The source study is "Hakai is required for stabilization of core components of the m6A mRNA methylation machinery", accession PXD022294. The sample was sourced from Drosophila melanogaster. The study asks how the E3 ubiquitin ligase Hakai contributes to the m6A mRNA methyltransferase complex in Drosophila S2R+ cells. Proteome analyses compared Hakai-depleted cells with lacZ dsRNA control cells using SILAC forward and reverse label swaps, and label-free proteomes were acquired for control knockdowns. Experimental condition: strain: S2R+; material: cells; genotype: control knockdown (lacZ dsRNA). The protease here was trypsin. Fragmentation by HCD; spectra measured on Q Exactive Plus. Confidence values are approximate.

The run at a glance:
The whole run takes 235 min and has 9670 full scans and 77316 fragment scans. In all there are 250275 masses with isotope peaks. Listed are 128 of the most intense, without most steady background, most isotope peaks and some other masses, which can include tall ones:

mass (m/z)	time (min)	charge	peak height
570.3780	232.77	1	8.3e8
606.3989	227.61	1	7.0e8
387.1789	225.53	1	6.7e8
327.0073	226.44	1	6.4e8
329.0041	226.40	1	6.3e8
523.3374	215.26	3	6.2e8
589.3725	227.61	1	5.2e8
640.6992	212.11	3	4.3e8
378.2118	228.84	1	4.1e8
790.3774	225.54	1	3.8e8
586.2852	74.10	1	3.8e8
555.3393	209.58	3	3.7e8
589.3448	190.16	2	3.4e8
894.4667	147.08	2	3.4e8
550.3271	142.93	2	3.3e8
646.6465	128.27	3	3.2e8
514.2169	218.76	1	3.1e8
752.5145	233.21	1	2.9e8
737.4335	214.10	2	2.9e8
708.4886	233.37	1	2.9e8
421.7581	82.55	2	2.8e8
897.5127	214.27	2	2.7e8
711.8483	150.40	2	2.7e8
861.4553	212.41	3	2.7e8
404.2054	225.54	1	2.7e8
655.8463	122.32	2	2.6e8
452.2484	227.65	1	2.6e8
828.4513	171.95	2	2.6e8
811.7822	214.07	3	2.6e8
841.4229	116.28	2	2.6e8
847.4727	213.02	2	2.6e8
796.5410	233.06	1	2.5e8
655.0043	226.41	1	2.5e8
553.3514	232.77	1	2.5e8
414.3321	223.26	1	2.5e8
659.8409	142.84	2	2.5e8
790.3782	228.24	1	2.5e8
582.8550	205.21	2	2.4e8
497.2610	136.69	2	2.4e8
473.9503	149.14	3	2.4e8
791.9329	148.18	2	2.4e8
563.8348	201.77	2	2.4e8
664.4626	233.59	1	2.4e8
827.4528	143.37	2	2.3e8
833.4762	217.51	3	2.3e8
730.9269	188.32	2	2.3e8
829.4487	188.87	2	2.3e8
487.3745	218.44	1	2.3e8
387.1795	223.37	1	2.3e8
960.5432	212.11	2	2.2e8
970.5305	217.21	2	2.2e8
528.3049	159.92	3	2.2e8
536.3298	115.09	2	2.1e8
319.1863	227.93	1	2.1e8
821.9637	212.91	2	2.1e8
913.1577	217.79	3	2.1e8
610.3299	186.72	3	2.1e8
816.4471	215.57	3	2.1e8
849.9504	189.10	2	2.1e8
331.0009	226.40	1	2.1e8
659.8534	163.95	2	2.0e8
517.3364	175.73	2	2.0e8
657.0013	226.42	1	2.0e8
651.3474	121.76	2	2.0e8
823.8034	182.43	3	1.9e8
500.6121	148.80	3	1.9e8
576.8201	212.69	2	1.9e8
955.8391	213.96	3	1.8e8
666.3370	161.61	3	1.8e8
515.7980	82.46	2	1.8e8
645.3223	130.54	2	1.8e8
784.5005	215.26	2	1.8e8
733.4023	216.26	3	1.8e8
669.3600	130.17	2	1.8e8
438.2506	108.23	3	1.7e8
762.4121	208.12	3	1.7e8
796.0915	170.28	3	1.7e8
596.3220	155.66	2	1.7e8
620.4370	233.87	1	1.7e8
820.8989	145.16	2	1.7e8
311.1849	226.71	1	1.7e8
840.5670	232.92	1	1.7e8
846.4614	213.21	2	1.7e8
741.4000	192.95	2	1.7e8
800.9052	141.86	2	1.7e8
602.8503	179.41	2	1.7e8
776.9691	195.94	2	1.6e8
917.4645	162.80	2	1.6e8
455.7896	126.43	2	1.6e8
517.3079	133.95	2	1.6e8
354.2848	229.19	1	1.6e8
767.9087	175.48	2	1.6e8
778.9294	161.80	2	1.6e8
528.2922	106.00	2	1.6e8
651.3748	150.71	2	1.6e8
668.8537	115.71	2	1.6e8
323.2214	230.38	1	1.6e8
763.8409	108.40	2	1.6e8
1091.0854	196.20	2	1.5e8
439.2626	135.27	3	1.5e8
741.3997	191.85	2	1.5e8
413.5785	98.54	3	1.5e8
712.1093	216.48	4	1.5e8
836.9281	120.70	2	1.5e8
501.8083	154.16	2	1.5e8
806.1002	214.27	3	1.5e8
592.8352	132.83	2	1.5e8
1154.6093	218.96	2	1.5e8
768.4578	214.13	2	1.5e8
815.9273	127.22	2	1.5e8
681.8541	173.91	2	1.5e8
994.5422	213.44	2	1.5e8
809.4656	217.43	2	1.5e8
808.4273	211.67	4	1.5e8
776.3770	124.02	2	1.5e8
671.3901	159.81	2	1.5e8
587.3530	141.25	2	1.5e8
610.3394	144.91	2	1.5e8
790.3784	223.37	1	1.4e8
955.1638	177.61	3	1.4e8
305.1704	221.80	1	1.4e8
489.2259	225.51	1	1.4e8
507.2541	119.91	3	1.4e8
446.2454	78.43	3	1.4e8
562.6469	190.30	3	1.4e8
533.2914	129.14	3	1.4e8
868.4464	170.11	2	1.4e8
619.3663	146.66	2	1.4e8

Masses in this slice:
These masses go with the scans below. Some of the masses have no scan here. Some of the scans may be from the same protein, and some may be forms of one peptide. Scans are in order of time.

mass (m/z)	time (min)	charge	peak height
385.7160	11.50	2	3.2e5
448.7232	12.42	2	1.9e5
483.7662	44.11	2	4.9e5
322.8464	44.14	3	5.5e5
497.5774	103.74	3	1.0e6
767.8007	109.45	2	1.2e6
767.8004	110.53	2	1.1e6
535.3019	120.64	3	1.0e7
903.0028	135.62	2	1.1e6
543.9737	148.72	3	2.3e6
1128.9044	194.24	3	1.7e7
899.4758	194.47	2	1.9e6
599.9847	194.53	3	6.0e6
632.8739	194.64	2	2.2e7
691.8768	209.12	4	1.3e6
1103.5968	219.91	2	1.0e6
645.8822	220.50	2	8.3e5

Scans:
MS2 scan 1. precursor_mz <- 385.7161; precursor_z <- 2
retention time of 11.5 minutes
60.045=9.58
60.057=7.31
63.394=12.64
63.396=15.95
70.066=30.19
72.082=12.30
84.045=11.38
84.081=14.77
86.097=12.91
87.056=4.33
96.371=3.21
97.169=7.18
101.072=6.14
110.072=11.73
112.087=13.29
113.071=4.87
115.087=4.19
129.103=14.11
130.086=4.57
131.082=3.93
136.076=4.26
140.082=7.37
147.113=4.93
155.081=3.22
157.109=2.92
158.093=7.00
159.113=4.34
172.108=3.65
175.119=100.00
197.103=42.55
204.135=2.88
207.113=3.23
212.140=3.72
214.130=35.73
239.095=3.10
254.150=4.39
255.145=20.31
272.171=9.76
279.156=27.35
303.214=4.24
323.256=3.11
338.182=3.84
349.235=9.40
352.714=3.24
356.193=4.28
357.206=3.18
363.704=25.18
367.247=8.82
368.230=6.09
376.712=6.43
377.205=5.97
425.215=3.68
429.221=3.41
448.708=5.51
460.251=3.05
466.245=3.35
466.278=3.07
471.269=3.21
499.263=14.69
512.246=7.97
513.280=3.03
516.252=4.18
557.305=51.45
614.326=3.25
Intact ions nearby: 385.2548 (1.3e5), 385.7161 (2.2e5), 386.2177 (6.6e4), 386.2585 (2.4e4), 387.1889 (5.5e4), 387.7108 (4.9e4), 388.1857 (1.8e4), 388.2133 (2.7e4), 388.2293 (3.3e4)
Rank 1: GRPSTPR, probability 0.98
From: Glycogen debranching enzyme (CG9485-RB, C7LAB1)
Ion assignments: 60.045 = imm(S), 70.066 = imm(P), 112.087 = imm(R-17), 157.109 = y1-18, 158.093 = y1-17, 175.119 = y1, 197.103 = b2-17, 214.130 = b2, 255.145 = y2-17, 272.171 = y2, 279.156 = y5^2, 356.193 = y3-17, 357.206 = y6^2, 376.712 = precursor-18^2, 377.205 = precursor-17^2, 460.251 = y4, 471.269 = a5, 499.263 = b5, 557.305 = y5

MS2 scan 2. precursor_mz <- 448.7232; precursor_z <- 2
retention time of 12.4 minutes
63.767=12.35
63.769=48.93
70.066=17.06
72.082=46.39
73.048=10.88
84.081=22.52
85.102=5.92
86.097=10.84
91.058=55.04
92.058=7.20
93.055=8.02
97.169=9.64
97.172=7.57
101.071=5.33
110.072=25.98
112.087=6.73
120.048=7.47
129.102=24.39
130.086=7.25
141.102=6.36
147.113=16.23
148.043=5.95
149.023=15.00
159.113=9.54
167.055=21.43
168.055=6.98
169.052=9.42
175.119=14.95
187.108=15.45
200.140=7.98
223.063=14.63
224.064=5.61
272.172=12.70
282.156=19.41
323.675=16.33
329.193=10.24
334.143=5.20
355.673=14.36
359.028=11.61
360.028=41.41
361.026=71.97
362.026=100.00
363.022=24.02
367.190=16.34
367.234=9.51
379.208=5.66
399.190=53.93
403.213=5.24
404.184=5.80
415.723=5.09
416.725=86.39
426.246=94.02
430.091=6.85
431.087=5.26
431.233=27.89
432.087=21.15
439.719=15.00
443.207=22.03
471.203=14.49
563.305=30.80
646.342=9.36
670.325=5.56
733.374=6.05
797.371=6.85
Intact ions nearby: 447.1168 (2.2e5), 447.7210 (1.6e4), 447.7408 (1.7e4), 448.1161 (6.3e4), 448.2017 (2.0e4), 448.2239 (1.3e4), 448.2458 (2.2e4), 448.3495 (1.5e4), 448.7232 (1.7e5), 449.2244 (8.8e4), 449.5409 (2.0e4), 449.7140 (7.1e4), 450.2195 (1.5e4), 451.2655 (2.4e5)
Rank 1: VSM[Oxidation]HPGPR, probability 0.99
From: Glycogen debranching enzyme (CG9485-RB, C7LAB1)
Ion assignments: 70.066 = imm(P), 72.082 = imm(V), 110.072 = imm(H), 112.087 = imm(R-17), 159.113 = a2, 175.119 = y1, 187.108 = b2, 272.172 = y2, 282.156 = y5^2, 323.675 = y6-64^2, 329.193 = y3, 334.143 = b3, 355.673 = y6^2, 367.190 = y7-64^2, 399.190 = y7^2, 416.725 = precursor-64^2, 426.246 = y4, 439.719 = precursor-18^2, 443.207 = a4, 471.203 = b4, 563.305 = y5, 646.342 = y6-64, 733.374 = y7-64, 797.371 = y7

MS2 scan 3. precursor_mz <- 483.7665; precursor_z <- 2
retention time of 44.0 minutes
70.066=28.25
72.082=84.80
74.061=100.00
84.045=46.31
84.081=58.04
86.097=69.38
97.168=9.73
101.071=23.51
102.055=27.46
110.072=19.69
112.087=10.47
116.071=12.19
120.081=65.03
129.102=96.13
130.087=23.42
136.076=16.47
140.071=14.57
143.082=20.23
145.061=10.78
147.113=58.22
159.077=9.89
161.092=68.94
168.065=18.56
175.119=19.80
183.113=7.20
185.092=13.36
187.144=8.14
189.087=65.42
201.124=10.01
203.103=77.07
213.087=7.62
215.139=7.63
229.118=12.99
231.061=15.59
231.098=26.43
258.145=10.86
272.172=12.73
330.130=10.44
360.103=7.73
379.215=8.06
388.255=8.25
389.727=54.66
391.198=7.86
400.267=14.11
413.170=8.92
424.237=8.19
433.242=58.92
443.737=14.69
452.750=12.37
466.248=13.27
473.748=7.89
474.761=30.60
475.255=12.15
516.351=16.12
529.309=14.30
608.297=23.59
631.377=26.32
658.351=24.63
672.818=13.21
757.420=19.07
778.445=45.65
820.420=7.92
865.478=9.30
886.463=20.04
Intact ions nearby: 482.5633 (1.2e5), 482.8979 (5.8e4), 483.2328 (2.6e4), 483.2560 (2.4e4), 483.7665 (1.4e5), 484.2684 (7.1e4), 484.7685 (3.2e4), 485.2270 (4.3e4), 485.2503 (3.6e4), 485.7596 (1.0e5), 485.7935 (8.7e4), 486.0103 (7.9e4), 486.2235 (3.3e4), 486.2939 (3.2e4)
Rank 1: TSFDKLQK, probability 0.99
From: Glycogen debranching enzyme (CG9485-RB, C7LAB1)
Ion assignments: 74.061 = a1, 84.045 = imm(Q-17), 84.081 = imm(K-17), 86.097 = imm(L/I), 101.071 = imm(Q), 120.081 = imm(F), 129.102 = y1-18, 130.087 = y1-17, 147.113 = y1, 161.092 = a2, 189.087 = b2, 258.145 = y2-17, 388.255 = y3, 389.727 = y6^2, 391.198 = int(FDK), 424.237 = y7-18^2, 433.242 = y7^2, 474.761 = precursor-18^2, 475.255 = precursor-17^2, 516.351 = y4, 631.377 = y5, 778.445 = y6, 820.420 = b7, 865.478 = y7

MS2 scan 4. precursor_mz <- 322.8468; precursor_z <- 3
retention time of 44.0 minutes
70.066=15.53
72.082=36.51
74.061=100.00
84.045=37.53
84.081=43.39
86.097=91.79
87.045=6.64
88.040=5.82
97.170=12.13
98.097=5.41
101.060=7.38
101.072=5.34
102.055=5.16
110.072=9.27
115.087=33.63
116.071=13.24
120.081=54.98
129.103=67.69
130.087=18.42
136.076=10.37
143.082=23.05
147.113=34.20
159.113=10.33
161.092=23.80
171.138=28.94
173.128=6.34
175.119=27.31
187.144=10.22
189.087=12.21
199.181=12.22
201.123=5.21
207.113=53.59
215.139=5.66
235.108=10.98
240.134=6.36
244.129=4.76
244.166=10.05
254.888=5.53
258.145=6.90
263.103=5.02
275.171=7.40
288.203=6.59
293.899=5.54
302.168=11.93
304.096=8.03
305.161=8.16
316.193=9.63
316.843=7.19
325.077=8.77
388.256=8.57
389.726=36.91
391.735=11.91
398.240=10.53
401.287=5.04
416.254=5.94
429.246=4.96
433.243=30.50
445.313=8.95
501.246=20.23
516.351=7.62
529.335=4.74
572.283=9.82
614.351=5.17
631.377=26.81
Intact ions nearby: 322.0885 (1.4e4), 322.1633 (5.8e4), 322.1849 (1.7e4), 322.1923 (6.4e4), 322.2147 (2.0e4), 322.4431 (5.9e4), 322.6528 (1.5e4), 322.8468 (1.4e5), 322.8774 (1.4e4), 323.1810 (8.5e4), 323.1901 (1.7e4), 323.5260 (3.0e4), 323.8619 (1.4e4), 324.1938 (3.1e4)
The same neutral mass as scan 3, in a different charge state and at about the same time. Recurring here: that scan's b2, y1, y3, y4, y5, y6^2 and y7^2.
Rank 1: TSFDKLQK, probability 0.99
From: Glycogen debranching enzyme (CG9485-RB, C7LAB1)
Ion assignments: 74.061 = y1^2, 84.045 = imm(Q-17), 84.081 = imm(K-17), 86.097 = imm(L/I), 88.040 = imm(D), 101.072 = imm(Q), 120.081 = imm(F), 129.103 = y1-18, 130.087 = y1-17, 147.113 = y1, 161.092 = a2, 189.087 = b2, 207.113 = int(SF-28), 235.108 = int(SF), 244.129 = int(DK), 258.145 = y2-17, 263.103 = int(FD), 275.171 = y2, 316.193 = y5^2, 316.843 = precursor-18^3, 388.256 = y3, 389.726 = y6^2, 433.243 = y7^2, 516.351 = y4, 614.351 = y5-17, 631.377 = y5

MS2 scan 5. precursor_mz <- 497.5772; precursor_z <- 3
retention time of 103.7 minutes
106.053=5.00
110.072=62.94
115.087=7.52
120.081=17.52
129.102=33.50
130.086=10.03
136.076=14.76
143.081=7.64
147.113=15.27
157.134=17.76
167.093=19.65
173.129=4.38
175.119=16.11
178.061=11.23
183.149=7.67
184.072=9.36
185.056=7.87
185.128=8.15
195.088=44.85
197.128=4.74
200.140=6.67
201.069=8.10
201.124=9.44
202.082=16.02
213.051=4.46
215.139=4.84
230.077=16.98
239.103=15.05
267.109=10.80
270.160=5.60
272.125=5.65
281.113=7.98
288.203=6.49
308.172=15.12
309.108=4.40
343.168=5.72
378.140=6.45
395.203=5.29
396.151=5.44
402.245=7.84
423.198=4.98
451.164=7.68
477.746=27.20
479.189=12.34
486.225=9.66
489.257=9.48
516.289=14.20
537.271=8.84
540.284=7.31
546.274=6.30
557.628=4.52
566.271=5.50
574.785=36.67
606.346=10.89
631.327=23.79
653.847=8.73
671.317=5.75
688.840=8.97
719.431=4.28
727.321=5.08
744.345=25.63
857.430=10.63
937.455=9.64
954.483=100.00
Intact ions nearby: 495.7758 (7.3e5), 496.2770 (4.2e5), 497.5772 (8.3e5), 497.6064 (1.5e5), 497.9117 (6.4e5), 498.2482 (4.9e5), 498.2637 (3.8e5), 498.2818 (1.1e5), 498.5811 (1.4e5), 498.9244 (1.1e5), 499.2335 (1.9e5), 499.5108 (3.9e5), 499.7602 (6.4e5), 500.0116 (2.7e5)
Rank 1: NDLGHPLC[Nethylmaleimide]NNLR, probability 0.99
From: Glycogen debranching enzyme (CG9485-RB, C7LAB1)
Ion assignments: 110.072 = imm(H), 167.093 = int(GH-28), 175.119 = y1, 195.088 = int(GH), 202.082 = a2, 213.051 = b2-17, 230.077 = b2, 288.203 = y2, 308.172 = int(LGH), 402.245 = y3, 423.198 = int(DLGH), 477.746 = y7^2, 516.289 = y4, 546.274 = y8^2, 566.271 = y9-17^2, 574.785 = y9^2, 631.327 = y10^2, 688.840 = y11^2, 727.321 = y5-17, 744.345 = y5, 857.430 = y6, 937.455 = y7-17, 954.483 = y7

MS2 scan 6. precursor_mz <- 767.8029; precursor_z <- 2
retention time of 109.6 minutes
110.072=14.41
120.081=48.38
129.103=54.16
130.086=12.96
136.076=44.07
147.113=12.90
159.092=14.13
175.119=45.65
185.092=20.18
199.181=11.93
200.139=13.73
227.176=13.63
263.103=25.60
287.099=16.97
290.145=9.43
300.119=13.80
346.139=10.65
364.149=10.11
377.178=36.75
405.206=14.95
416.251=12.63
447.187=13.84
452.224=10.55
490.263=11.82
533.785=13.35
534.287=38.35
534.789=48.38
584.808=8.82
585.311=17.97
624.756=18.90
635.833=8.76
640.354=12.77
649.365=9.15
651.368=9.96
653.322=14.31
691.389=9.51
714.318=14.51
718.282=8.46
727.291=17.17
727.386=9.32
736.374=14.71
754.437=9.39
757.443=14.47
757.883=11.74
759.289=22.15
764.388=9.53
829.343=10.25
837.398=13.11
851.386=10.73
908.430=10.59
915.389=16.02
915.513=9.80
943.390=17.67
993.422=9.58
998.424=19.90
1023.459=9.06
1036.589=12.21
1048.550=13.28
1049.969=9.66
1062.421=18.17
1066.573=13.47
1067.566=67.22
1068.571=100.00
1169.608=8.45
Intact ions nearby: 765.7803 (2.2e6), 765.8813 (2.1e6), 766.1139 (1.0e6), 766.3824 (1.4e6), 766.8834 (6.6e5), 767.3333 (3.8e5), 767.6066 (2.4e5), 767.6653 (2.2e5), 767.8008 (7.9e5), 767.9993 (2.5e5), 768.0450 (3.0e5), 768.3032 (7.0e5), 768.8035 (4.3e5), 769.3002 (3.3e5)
Rank 1: DGNWM[Oxidation]M[Oxidation]DYISDR, probability 0.99
From: Glycogen debranching enzyme (CG9485-RB, C7LAB1)
Ion assignments: 136.076 = imm(Y), 159.092 = imm(W), 175.119 = y1, 287.099 = b3, 290.145 = y2, 377.178 = y3, 490.263 = y4, 624.756 = y9^2, 653.322 = y5, 759.289 = precursor-17^2, 851.386 = y7-64, 915.389 = y7, 998.424 = y8-64, 1062.421 = y8

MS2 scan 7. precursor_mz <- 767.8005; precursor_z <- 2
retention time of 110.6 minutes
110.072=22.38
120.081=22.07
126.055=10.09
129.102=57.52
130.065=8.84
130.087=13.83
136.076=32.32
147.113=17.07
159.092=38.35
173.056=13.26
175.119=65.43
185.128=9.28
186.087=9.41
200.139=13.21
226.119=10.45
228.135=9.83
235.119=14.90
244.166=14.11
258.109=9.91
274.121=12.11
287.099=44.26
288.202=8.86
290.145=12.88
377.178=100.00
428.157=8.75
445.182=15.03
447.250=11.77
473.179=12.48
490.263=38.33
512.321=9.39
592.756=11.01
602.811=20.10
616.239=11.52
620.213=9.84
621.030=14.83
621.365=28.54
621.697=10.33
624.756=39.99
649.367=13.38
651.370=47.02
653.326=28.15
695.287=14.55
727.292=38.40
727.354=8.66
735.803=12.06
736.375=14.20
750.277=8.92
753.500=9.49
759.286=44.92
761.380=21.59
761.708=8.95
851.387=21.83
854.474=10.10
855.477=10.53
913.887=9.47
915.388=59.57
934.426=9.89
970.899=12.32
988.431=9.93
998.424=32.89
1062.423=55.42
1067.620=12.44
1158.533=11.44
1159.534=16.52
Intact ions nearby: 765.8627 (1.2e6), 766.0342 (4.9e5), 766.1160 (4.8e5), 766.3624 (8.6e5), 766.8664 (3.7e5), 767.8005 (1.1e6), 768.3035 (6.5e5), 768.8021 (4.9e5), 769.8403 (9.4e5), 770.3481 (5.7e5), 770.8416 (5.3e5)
Same precursor as scan 6. The peaks in common include scan 6's y1, y2, y3, y4, y5, y7, y8 and y9^2.
Rank 1: DGNWM[Oxidation]M[Oxidation]DYISDR, probability 0.99
From: Glycogen debranching enzyme (CG9485-RB, C7LAB1)
Ion assignments: 136.076 = imm(Y), 159.092 = imm(W), 173.056 = b2, 175.119 = y1, 287.099 = b3, 290.145 = y2, 377.178 = y3, 445.182 = a4, 473.179 = b4, 490.263 = y4, 592.756 = y9-64^2, 616.239 = y9-17^2, 620.213 = b5, 624.756 = y9^2, 653.326 = y5, 735.803 = precursor-64^2, 759.286 = precursor-17^2, 851.387 = y7-64, 915.388 = y7, 998.424 = y8-64, 1062.423 = y8

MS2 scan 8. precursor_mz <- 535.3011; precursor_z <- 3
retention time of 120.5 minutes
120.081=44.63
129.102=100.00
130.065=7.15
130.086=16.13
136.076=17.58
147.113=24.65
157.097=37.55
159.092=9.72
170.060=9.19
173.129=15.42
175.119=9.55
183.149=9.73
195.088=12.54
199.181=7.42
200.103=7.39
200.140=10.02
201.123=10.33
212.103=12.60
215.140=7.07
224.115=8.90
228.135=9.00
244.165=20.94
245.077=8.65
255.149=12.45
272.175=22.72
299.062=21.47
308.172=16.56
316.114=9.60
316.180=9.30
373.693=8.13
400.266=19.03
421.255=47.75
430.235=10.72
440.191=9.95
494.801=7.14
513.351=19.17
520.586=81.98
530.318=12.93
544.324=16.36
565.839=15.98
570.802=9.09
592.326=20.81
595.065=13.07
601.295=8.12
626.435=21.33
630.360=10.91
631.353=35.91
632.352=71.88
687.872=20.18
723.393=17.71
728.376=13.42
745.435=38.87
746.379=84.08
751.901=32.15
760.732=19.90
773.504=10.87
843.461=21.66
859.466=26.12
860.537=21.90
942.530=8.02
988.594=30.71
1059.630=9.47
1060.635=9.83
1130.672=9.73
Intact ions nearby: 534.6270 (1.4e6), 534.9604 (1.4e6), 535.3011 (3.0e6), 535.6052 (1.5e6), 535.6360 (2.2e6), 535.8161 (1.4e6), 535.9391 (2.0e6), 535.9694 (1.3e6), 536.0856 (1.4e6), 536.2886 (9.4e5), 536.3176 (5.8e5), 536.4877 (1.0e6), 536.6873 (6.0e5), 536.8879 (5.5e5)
Rank 1: HGLIPNLLDSGSKPR, probability 0.99
From: Glycogen debranching enzyme (CG9485-RB, C7LAB1)
Ion assignments: 175.119 = y1, 195.088 = b2, 272.175 = y2, 308.172 = b3, 316.180 = y6^2, 373.693 = y7^2, 400.266 = y3, 421.255 = b4, 430.235 = y8^2, 544.324 = y5, 592.326 = y11^2, 631.353 = y6, 632.352 = b6, 728.376 = y7-18, 745.435 = b7, 746.379 = y7, 859.466 = y8

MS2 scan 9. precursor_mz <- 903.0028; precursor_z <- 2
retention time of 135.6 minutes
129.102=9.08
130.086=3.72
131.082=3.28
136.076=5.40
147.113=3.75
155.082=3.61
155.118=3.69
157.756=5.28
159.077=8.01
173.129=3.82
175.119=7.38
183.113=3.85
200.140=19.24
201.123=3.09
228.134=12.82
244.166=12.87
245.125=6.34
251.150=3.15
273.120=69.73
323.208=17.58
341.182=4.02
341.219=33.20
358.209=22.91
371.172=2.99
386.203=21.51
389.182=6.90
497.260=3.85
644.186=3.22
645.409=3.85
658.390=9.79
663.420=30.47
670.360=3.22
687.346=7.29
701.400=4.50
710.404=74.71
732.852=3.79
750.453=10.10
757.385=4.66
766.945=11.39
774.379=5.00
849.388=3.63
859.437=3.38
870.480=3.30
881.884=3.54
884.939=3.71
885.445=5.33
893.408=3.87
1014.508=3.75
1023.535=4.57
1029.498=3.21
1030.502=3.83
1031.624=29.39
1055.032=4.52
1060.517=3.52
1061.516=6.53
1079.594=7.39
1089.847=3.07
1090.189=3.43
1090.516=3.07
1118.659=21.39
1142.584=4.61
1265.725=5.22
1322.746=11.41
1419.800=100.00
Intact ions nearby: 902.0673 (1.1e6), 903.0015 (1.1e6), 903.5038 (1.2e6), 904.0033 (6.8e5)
Rank 1: SANLPGFSPALSPPKPPK, probability 0.99
From: Glycogen debranching enzyme (CG9485-RB, C7LAB1)
Ion assignments: 129.102 = y1-18, 130.086 = y1-17, 131.082 = a2, 147.113 = y1, 155.082 = int(PG), 159.077 = b2, 173.129 = int(LS-28), 183.113 = int(LS-18), 200.140 = int(NL-28), 201.123 = int(LS), 228.134 = int(NL), 244.166 = y2, 245.125 = a3, 273.120 = b3, 323.208 = y3-18, 341.219 = y3, 358.209 = a4, 386.203 = b4, 389.182 = int(PGFS), 663.420 = y6, 687.346 = b7, 701.400 = y14-18^2, 710.404 = y14^2, 750.453 = y7, 766.945 = y15^2, 774.379 = b8, 1031.624 = y10, 1118.659 = y11, 1142.584 = b12, 1265.725 = y12, 1322.746 = y13, 1419.800 = y14

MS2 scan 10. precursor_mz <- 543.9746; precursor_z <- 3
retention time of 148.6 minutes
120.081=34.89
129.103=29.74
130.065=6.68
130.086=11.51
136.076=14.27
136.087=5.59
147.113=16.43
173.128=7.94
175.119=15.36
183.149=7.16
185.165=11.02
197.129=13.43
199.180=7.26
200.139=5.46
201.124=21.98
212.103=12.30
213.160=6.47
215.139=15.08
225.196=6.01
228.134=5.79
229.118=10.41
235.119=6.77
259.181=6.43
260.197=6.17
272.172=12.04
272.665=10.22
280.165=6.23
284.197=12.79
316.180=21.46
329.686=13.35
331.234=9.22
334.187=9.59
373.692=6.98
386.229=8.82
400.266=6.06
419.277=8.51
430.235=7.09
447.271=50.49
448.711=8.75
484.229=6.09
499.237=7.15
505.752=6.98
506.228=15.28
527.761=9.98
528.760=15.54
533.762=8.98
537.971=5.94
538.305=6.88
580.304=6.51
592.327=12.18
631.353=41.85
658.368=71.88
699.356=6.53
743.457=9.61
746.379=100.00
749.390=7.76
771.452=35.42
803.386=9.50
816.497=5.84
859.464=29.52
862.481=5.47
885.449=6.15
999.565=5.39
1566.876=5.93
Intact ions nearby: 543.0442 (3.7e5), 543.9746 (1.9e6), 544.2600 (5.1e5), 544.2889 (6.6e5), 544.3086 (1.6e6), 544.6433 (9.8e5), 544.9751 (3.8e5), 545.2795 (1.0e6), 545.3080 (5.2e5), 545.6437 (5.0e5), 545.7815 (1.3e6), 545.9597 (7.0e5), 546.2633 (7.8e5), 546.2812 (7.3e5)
Relative to scan 8, this peptide measures about 26.02 Da heavier. Recurring here: that scan's y3, y6, y6^2, y7, y7^2, y8, y8^2 and y11^2. Moved by the same mass: that scan's b3 to 334.187, b4 to 447.271, b6 to 658.368, b7 to 771.452.
Rank 1: [Delta:H(2)C(2)]-HGLIPNLLDSGSKPR, probability 0.80
From: Glycogen debranching enzyme (CG9485-RB, C7LAB1), if the peptide is right
Ion assignments: 136.087 = a1, 175.119 = y1, 200.139 = int(NL-28), 201.124 = int(LD-28), 212.103 = int(PN), 228.134 = int(NL), 229.118 = int(LD), 272.172 = y2, 272.665 = b5^2, 284.197 = int(GLI), 316.180 = y6^2, 329.686 = b6^2, 334.187 = b3, 373.692 = y7^2, 386.229 = b7^2, 400.266 = y3, 419.277 = a4, 430.235 = y8^2, 447.271 = b4, 537.971 = precursor-18^3, 538.305 = precursor-18^3 M+1, 592.327 = y11^2, 631.353 = y6, 658.368 = b6, 743.457 = a7, 746.379 = y7, 771.452 = b7, 859.464 = y8, 999.565 = b9

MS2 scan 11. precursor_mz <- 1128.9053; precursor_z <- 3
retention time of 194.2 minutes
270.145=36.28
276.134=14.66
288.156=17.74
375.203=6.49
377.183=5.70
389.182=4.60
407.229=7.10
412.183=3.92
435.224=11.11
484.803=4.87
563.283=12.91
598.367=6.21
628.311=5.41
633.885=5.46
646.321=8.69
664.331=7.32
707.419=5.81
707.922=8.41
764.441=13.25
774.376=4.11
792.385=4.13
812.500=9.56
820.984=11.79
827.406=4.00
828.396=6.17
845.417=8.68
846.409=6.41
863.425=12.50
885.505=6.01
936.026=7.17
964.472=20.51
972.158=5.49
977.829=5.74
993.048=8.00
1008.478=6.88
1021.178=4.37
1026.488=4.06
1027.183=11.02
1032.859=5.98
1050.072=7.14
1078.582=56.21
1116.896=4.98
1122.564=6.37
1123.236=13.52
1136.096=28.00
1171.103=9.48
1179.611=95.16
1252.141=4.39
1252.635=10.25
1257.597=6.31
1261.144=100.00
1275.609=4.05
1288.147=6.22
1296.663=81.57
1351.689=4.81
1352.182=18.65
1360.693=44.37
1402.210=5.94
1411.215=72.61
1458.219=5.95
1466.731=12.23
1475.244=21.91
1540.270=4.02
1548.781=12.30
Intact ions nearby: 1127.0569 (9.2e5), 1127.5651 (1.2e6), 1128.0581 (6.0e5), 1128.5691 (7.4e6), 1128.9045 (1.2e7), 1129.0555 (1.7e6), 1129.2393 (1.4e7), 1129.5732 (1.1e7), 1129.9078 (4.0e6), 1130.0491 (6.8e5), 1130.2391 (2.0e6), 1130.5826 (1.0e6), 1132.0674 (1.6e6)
Rank 1: STVFQTQAYSDGNNTELNFANLRPGTVVAIR picked at isotope +1, probability 0.99
From: Glycogen debranching enzyme (CG9485-RB, C7LAB1)
Ion assignments: 270.145 = b3-18, 276.134 = int(FQ), 288.156 = b3, 375.203 = int(VFQ), 377.183 = int(FQT), 407.229 = a4, 435.224 = b4, 484.803 = y9^2, 563.283 = b5, 598.367 = y11^2, 633.885 = y12^2, 646.321 = b6-18, 664.331 = b6, 707.419 = y13^2, 707.922 = y13^2 M+1, 764.441 = y14^2, 774.376 = b7-18, 792.385 = b7, 812.500 = y8, 820.984 = y15^2, 845.417 = b8-18, 863.425 = b8, 885.505 = y16^2, 936.026 = y17^2, 993.048 = y18^2, 1008.478 = b9-18, 1026.488 = b9, 1032.859 = y28^3, 1050.072 = y19^2, 1078.582 = y20^2, 1122.564 = precursor-18^3, 1136.096 = y21^2, 1171.103 = y22-17^2, 1179.611 = y22^2, 1252.141 = y23-18^2, 1252.635 = y23-17^2, 1261.144 = y23^2, 1288.147 = y24-17^2, 1296.663 = y24^2, 1351.689 = y25-18^2, 1352.182 = y25-17^2, 1360.693 = y25^2, 1402.210 = y26-18^2, 1411.215 = y26^2, 1466.731 = y27-17^2, 1475.244 = y27^2

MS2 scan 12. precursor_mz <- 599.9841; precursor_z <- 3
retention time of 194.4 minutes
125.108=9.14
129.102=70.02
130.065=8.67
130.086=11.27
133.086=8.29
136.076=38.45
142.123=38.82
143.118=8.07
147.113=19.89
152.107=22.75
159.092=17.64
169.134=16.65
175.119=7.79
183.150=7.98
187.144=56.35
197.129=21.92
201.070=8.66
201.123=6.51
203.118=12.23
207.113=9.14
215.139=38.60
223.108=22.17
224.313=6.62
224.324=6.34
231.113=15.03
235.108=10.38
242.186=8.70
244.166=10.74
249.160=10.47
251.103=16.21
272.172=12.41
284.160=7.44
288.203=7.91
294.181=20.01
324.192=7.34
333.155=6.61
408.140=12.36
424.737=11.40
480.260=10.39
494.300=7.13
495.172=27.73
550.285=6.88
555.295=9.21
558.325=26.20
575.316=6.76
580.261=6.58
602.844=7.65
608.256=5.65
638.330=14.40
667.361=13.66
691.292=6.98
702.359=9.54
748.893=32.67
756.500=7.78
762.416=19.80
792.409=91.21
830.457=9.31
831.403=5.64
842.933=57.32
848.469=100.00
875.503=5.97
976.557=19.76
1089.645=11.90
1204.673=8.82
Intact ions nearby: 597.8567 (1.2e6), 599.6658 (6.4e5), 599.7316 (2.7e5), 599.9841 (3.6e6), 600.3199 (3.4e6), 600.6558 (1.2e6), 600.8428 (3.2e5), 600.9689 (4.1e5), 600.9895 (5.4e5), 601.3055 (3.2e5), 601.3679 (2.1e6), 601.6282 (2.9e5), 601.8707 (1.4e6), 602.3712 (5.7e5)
Rank 1: LTSYEDLKPLSAWFK, probability 0.99
From: Glycogen debranching enzyme (CG9485-RB, C7LAB1)
Ion assignments: 129.102 = y1-18, 130.086 = y1-17, 136.076 = imm(Y), 147.113 = y1, 159.092 = imm(W), 187.144 = a2, 197.129 = b2-18, 201.123 = int(LS), 215.139 = b2, 223.108 = int(SY-28), 242.186 = int(LK), 251.103 = int(SY), 284.160 = b3-18, 294.181 = y2, 408.140 = int(YED), 424.737 = y7^2, 480.260 = y3, 495.172 = int(SYED), 555.295 = int(PLSAW), 602.844 = y10^2, 638.330 = y5, 667.361 = y11^2, 691.292 = b6-18, 702.359 = int(PLSAWF), 748.893 = y12^2, 792.409 = y13^2, 830.457 = y7-18, 842.933 = y14^2, 848.469 = y7, 976.557 = y8, 1089.645 = y9, 1204.673 = y10

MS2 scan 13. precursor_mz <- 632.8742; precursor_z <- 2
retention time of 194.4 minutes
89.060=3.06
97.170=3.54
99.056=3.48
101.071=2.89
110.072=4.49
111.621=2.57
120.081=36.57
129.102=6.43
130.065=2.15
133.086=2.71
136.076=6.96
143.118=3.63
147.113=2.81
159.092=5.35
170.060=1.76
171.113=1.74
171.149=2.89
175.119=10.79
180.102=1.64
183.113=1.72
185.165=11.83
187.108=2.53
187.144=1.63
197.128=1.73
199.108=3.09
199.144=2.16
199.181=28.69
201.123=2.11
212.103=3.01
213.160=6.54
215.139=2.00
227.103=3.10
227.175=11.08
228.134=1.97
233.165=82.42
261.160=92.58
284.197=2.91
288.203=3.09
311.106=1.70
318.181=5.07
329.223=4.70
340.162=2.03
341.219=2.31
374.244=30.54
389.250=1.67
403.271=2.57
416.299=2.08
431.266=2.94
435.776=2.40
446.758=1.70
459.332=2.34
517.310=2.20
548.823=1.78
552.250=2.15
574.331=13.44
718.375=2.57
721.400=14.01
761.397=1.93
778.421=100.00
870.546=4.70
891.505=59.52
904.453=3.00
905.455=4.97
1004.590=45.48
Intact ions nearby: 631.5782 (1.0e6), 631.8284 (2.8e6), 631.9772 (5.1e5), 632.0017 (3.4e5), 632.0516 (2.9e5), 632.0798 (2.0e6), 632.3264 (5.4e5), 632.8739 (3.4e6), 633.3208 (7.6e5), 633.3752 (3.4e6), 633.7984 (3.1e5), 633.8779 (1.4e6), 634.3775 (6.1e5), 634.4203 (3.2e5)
Rank 1: FIIIGFGQTLR, probability 0.99
From: Glycogen debranching enzyme (CG9485-RB, C7LAB1)
Ion assignments: 101.071 = imm(Q), 120.081 = imm(F), 143.118 = int(IG-28), 171.113 = int(IG), 175.119 = y1, 187.144 = int(TL-28), 197.128 = int(TL-18), 199.181 = int(II-28), 215.139 = int(TL), 227.175 = int(II), 233.165 = a2, 261.160 = b2, 284.197 = int(IIG), 288.203 = y2, 318.181 = int(IGF), 374.244 = b3, 389.250 = y3, 431.266 = int(IIGF), 517.310 = y4, 574.331 = y5, 721.400 = y6, 761.397 = y7-17, 778.421 = y7, 891.505 = y8, 1004.590 = y9

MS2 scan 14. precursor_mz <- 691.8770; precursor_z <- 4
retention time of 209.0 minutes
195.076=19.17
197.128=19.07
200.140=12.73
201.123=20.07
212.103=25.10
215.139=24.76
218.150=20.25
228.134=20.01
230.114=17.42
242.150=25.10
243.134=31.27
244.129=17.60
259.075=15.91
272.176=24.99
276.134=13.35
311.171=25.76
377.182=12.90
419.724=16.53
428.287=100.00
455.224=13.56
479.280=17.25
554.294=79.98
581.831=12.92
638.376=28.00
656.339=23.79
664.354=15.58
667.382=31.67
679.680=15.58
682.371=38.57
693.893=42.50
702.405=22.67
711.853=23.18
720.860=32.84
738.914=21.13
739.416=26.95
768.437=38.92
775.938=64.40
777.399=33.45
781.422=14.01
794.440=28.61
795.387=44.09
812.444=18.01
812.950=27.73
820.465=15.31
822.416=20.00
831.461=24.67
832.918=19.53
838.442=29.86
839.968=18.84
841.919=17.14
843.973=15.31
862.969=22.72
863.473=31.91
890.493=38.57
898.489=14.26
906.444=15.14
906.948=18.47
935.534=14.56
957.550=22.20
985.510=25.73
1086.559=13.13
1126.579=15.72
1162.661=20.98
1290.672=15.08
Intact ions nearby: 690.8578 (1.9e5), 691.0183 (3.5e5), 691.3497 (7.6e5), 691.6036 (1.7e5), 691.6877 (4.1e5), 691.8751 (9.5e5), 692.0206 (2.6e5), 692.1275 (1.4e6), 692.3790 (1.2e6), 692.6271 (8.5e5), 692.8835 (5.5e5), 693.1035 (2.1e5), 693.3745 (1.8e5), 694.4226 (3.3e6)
Rank 1: KDPNVINGFTQFQLNLQEHIPLAK, probability 0.99
From: Glycogen debranching enzyme (CG9485-RB, C7LAB1)
Ion assignments: 200.140 = y2-18, 201.123 = y2-17, 212.103 = int(PN), 218.150 = y2, 228.134 = int(IN), 230.114 = int(TQ), 242.150 = int(QL), 244.129 = b2, 276.134 = int(QF), 311.171 = int(PNV), 377.182 = int(FTQ), 419.724 = b8^2, 428.287 = y4, 455.224 = b4, 554.294 = b5, 581.831 = y10^2, 638.376 = y11^2, 667.382 = b6, 693.893 = y12-17^2, 702.405 = y12^2, 775.938 = y13^2, 781.422 = b7, 831.461 = y14-17^2, 838.442 = b8, 839.968 = y14^2, 890.493 = y15^2, 935.534 = y8, 985.510 = b9, 1086.559 = b10, 1162.661 = y10

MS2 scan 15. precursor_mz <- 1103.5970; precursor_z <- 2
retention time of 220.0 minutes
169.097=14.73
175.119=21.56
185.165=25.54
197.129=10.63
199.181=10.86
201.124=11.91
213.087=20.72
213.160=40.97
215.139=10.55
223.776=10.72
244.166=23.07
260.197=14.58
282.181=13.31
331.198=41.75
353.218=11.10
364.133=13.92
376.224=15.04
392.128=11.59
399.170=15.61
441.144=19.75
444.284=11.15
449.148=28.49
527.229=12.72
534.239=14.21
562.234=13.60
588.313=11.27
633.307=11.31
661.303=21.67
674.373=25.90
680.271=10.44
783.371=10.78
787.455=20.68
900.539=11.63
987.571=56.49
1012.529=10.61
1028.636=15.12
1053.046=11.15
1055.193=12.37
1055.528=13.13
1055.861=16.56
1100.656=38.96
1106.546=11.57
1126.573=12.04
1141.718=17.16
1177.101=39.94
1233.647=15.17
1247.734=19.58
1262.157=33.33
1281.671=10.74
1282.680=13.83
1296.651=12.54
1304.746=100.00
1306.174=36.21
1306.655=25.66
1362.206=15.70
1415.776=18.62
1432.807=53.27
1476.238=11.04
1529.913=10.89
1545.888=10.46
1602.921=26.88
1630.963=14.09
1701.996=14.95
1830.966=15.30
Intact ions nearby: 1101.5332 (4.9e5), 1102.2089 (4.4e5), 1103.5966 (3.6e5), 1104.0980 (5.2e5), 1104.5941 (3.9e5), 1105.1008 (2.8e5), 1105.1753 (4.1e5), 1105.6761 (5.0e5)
Rank 1: IVYC[Nethylmaleimide]GLQGFISLLTEISPK, probability 0.99
From: Glycogen debranching enzyme (CG9485-RB, C7LAB1)
Ion assignments: 185.165 = a2, 197.129 = int(LT-18), 201.124 = int(IS), 213.160 = b2, 215.139 = int(LT), 244.166 = y2, 331.198 = y3, 364.133 = int(YC[Nethylmaleimide]-28), 376.224 = b3, 392.128 = int(YC[Nethylmaleimide]), 399.170 = int(C[Nethylmaleimide]GL), 444.284 = y4, 449.148 = int(YC[Nethylmaleimide]G), 527.229 = int(C[Nethylmaleimide]GLQ), 562.234 = int(YC[Nethylmaleimide]GL), 633.307 = a5, 661.303 = b5, 674.373 = y6, 787.455 = y7, 900.539 = y8, 987.571 = y9, 1100.656 = y10, 1247.734 = y11, 1304.746 = y12, 1306.655 = b11, 1415.776 = y13-17, 1432.807 = y13, 1545.888 = y14, 1602.921 = y15, 1830.966 = y16

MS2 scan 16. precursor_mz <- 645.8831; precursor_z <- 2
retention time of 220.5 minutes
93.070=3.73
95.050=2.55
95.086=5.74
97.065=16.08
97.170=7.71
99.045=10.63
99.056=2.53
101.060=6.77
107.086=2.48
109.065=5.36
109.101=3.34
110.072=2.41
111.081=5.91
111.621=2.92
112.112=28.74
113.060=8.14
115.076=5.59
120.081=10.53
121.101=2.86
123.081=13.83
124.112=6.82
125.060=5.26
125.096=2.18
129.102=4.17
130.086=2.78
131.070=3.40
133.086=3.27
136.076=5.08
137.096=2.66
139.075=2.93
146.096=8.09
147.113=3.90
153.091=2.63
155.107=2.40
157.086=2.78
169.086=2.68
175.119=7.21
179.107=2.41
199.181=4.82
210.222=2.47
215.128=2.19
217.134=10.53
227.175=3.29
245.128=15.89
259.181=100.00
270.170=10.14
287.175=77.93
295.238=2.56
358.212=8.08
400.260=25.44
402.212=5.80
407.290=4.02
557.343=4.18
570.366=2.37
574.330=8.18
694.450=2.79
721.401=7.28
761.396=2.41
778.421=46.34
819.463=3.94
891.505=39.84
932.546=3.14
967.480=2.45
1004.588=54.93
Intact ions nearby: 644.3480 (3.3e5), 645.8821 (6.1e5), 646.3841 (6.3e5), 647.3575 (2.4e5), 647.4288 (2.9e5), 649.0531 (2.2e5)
Against scan 13, this peptide measures about 26.02 Da heavier. The peaks in common include scan 13's y1, y5, y6, y7, y8 and y9. Moved by the same mass: scan 13's b2 to 287.175, b3 to 400.260.
Rank 1: [Delta:H(2)C(2)]-FIIIGFGQTLR, probability 0.80
From: Glycogen debranching enzyme (CG9485-RB, C7LAB1), if the peptide is right
Ion assignments: 120.081 = imm(F), 146.096 = a1, 175.119 = y1, 199.181 = int(II-28), 227.175 = int(II), 259.181 = a2, 287.175 = b2, 400.260 = b3, 570.366 = b5, 574.330 = y5, 721.401 = y6, 761.396 = y7-17, 778.421 = y7, 891.505 = y8, 1004.588 = y9

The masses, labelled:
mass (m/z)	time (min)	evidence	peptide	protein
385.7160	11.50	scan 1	GRPSTPR	Glycogen debranching enzyme (C7LAB1)
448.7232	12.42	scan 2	VSM[Oxidation]HPGPR	Glycogen debranching enzyme (C7LAB1)
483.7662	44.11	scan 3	TSFDKLQK	Glycogen debranching enzyme (C7LAB1)
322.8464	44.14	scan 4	TSFDKLQK	Glycogen debranching enzyme (C7LAB1)
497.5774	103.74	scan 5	NDLGHPLC[Nethylmaleimide]NNLR	Glycogen debranching enzyme (C7LAB1)
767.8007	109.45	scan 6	DGNWM[Oxidation]M[Oxidation]DYISDR	Glycogen debranching enzyme (C7LAB1)
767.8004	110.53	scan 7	DGNWM[Oxidation]M[Oxidation]DYISDR	Glycogen debranching enzyme (C7LAB1)
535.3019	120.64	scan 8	HGLIPNLLDSGSKPR	Glycogen debranching enzyme (C7LAB1)
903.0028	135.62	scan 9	SANLPGFSPALSPPKPPK	Glycogen debranching enzyme (C7LAB1)
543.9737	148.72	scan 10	[Delta:H(2)C(2)]-HGLIPNLLDSGSKPR (uncertain)	Glycogen debranching enzyme (C7LAB1), if the peptide is right
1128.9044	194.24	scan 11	STVFQTQAYSDGNNTELNFANLRPGTVVAIR picked at isotope +1	Glycogen debranching enzyme (C7LAB1)
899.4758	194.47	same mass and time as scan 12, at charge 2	LTSYEDLKPLSAWFK	Glycogen debranching enzyme (C7LAB1)
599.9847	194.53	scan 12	LTSYEDLKPLSAWFK	Glycogen debranching enzyme (C7LAB1)
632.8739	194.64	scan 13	FIIIGFGQTLR	Glycogen debranching enzyme (C7LAB1)
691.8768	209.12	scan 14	KDPNVINGFTQFQLNLQEHIPLAK	Glycogen debranching enzyme (C7LAB1)
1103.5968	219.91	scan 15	IVYC[Nethylmaleimide]GLQGFISLLTEISPK	Glycogen debranching enzyme (C7LAB1)
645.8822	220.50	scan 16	[Delta:H(2)C(2)]-FIIIGFGQTLR (uncertain)	Glycogen debranching enzyme (C7LAB1), if the peptide is right

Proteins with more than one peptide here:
- Scans 1, 2, 3, 4, 5, 6, 7, 8, 9, 11, 12, 13, 14 and 15: 12 peptides of Glycogen debranching enzyme (CG9485-RB, C7LAB1). These scans cover residues 921-991, 1048-1105, 1169-1186, 1229-1254 and 1380-1386 of its 1640 residues. Scans 10 and 16 may belong here too.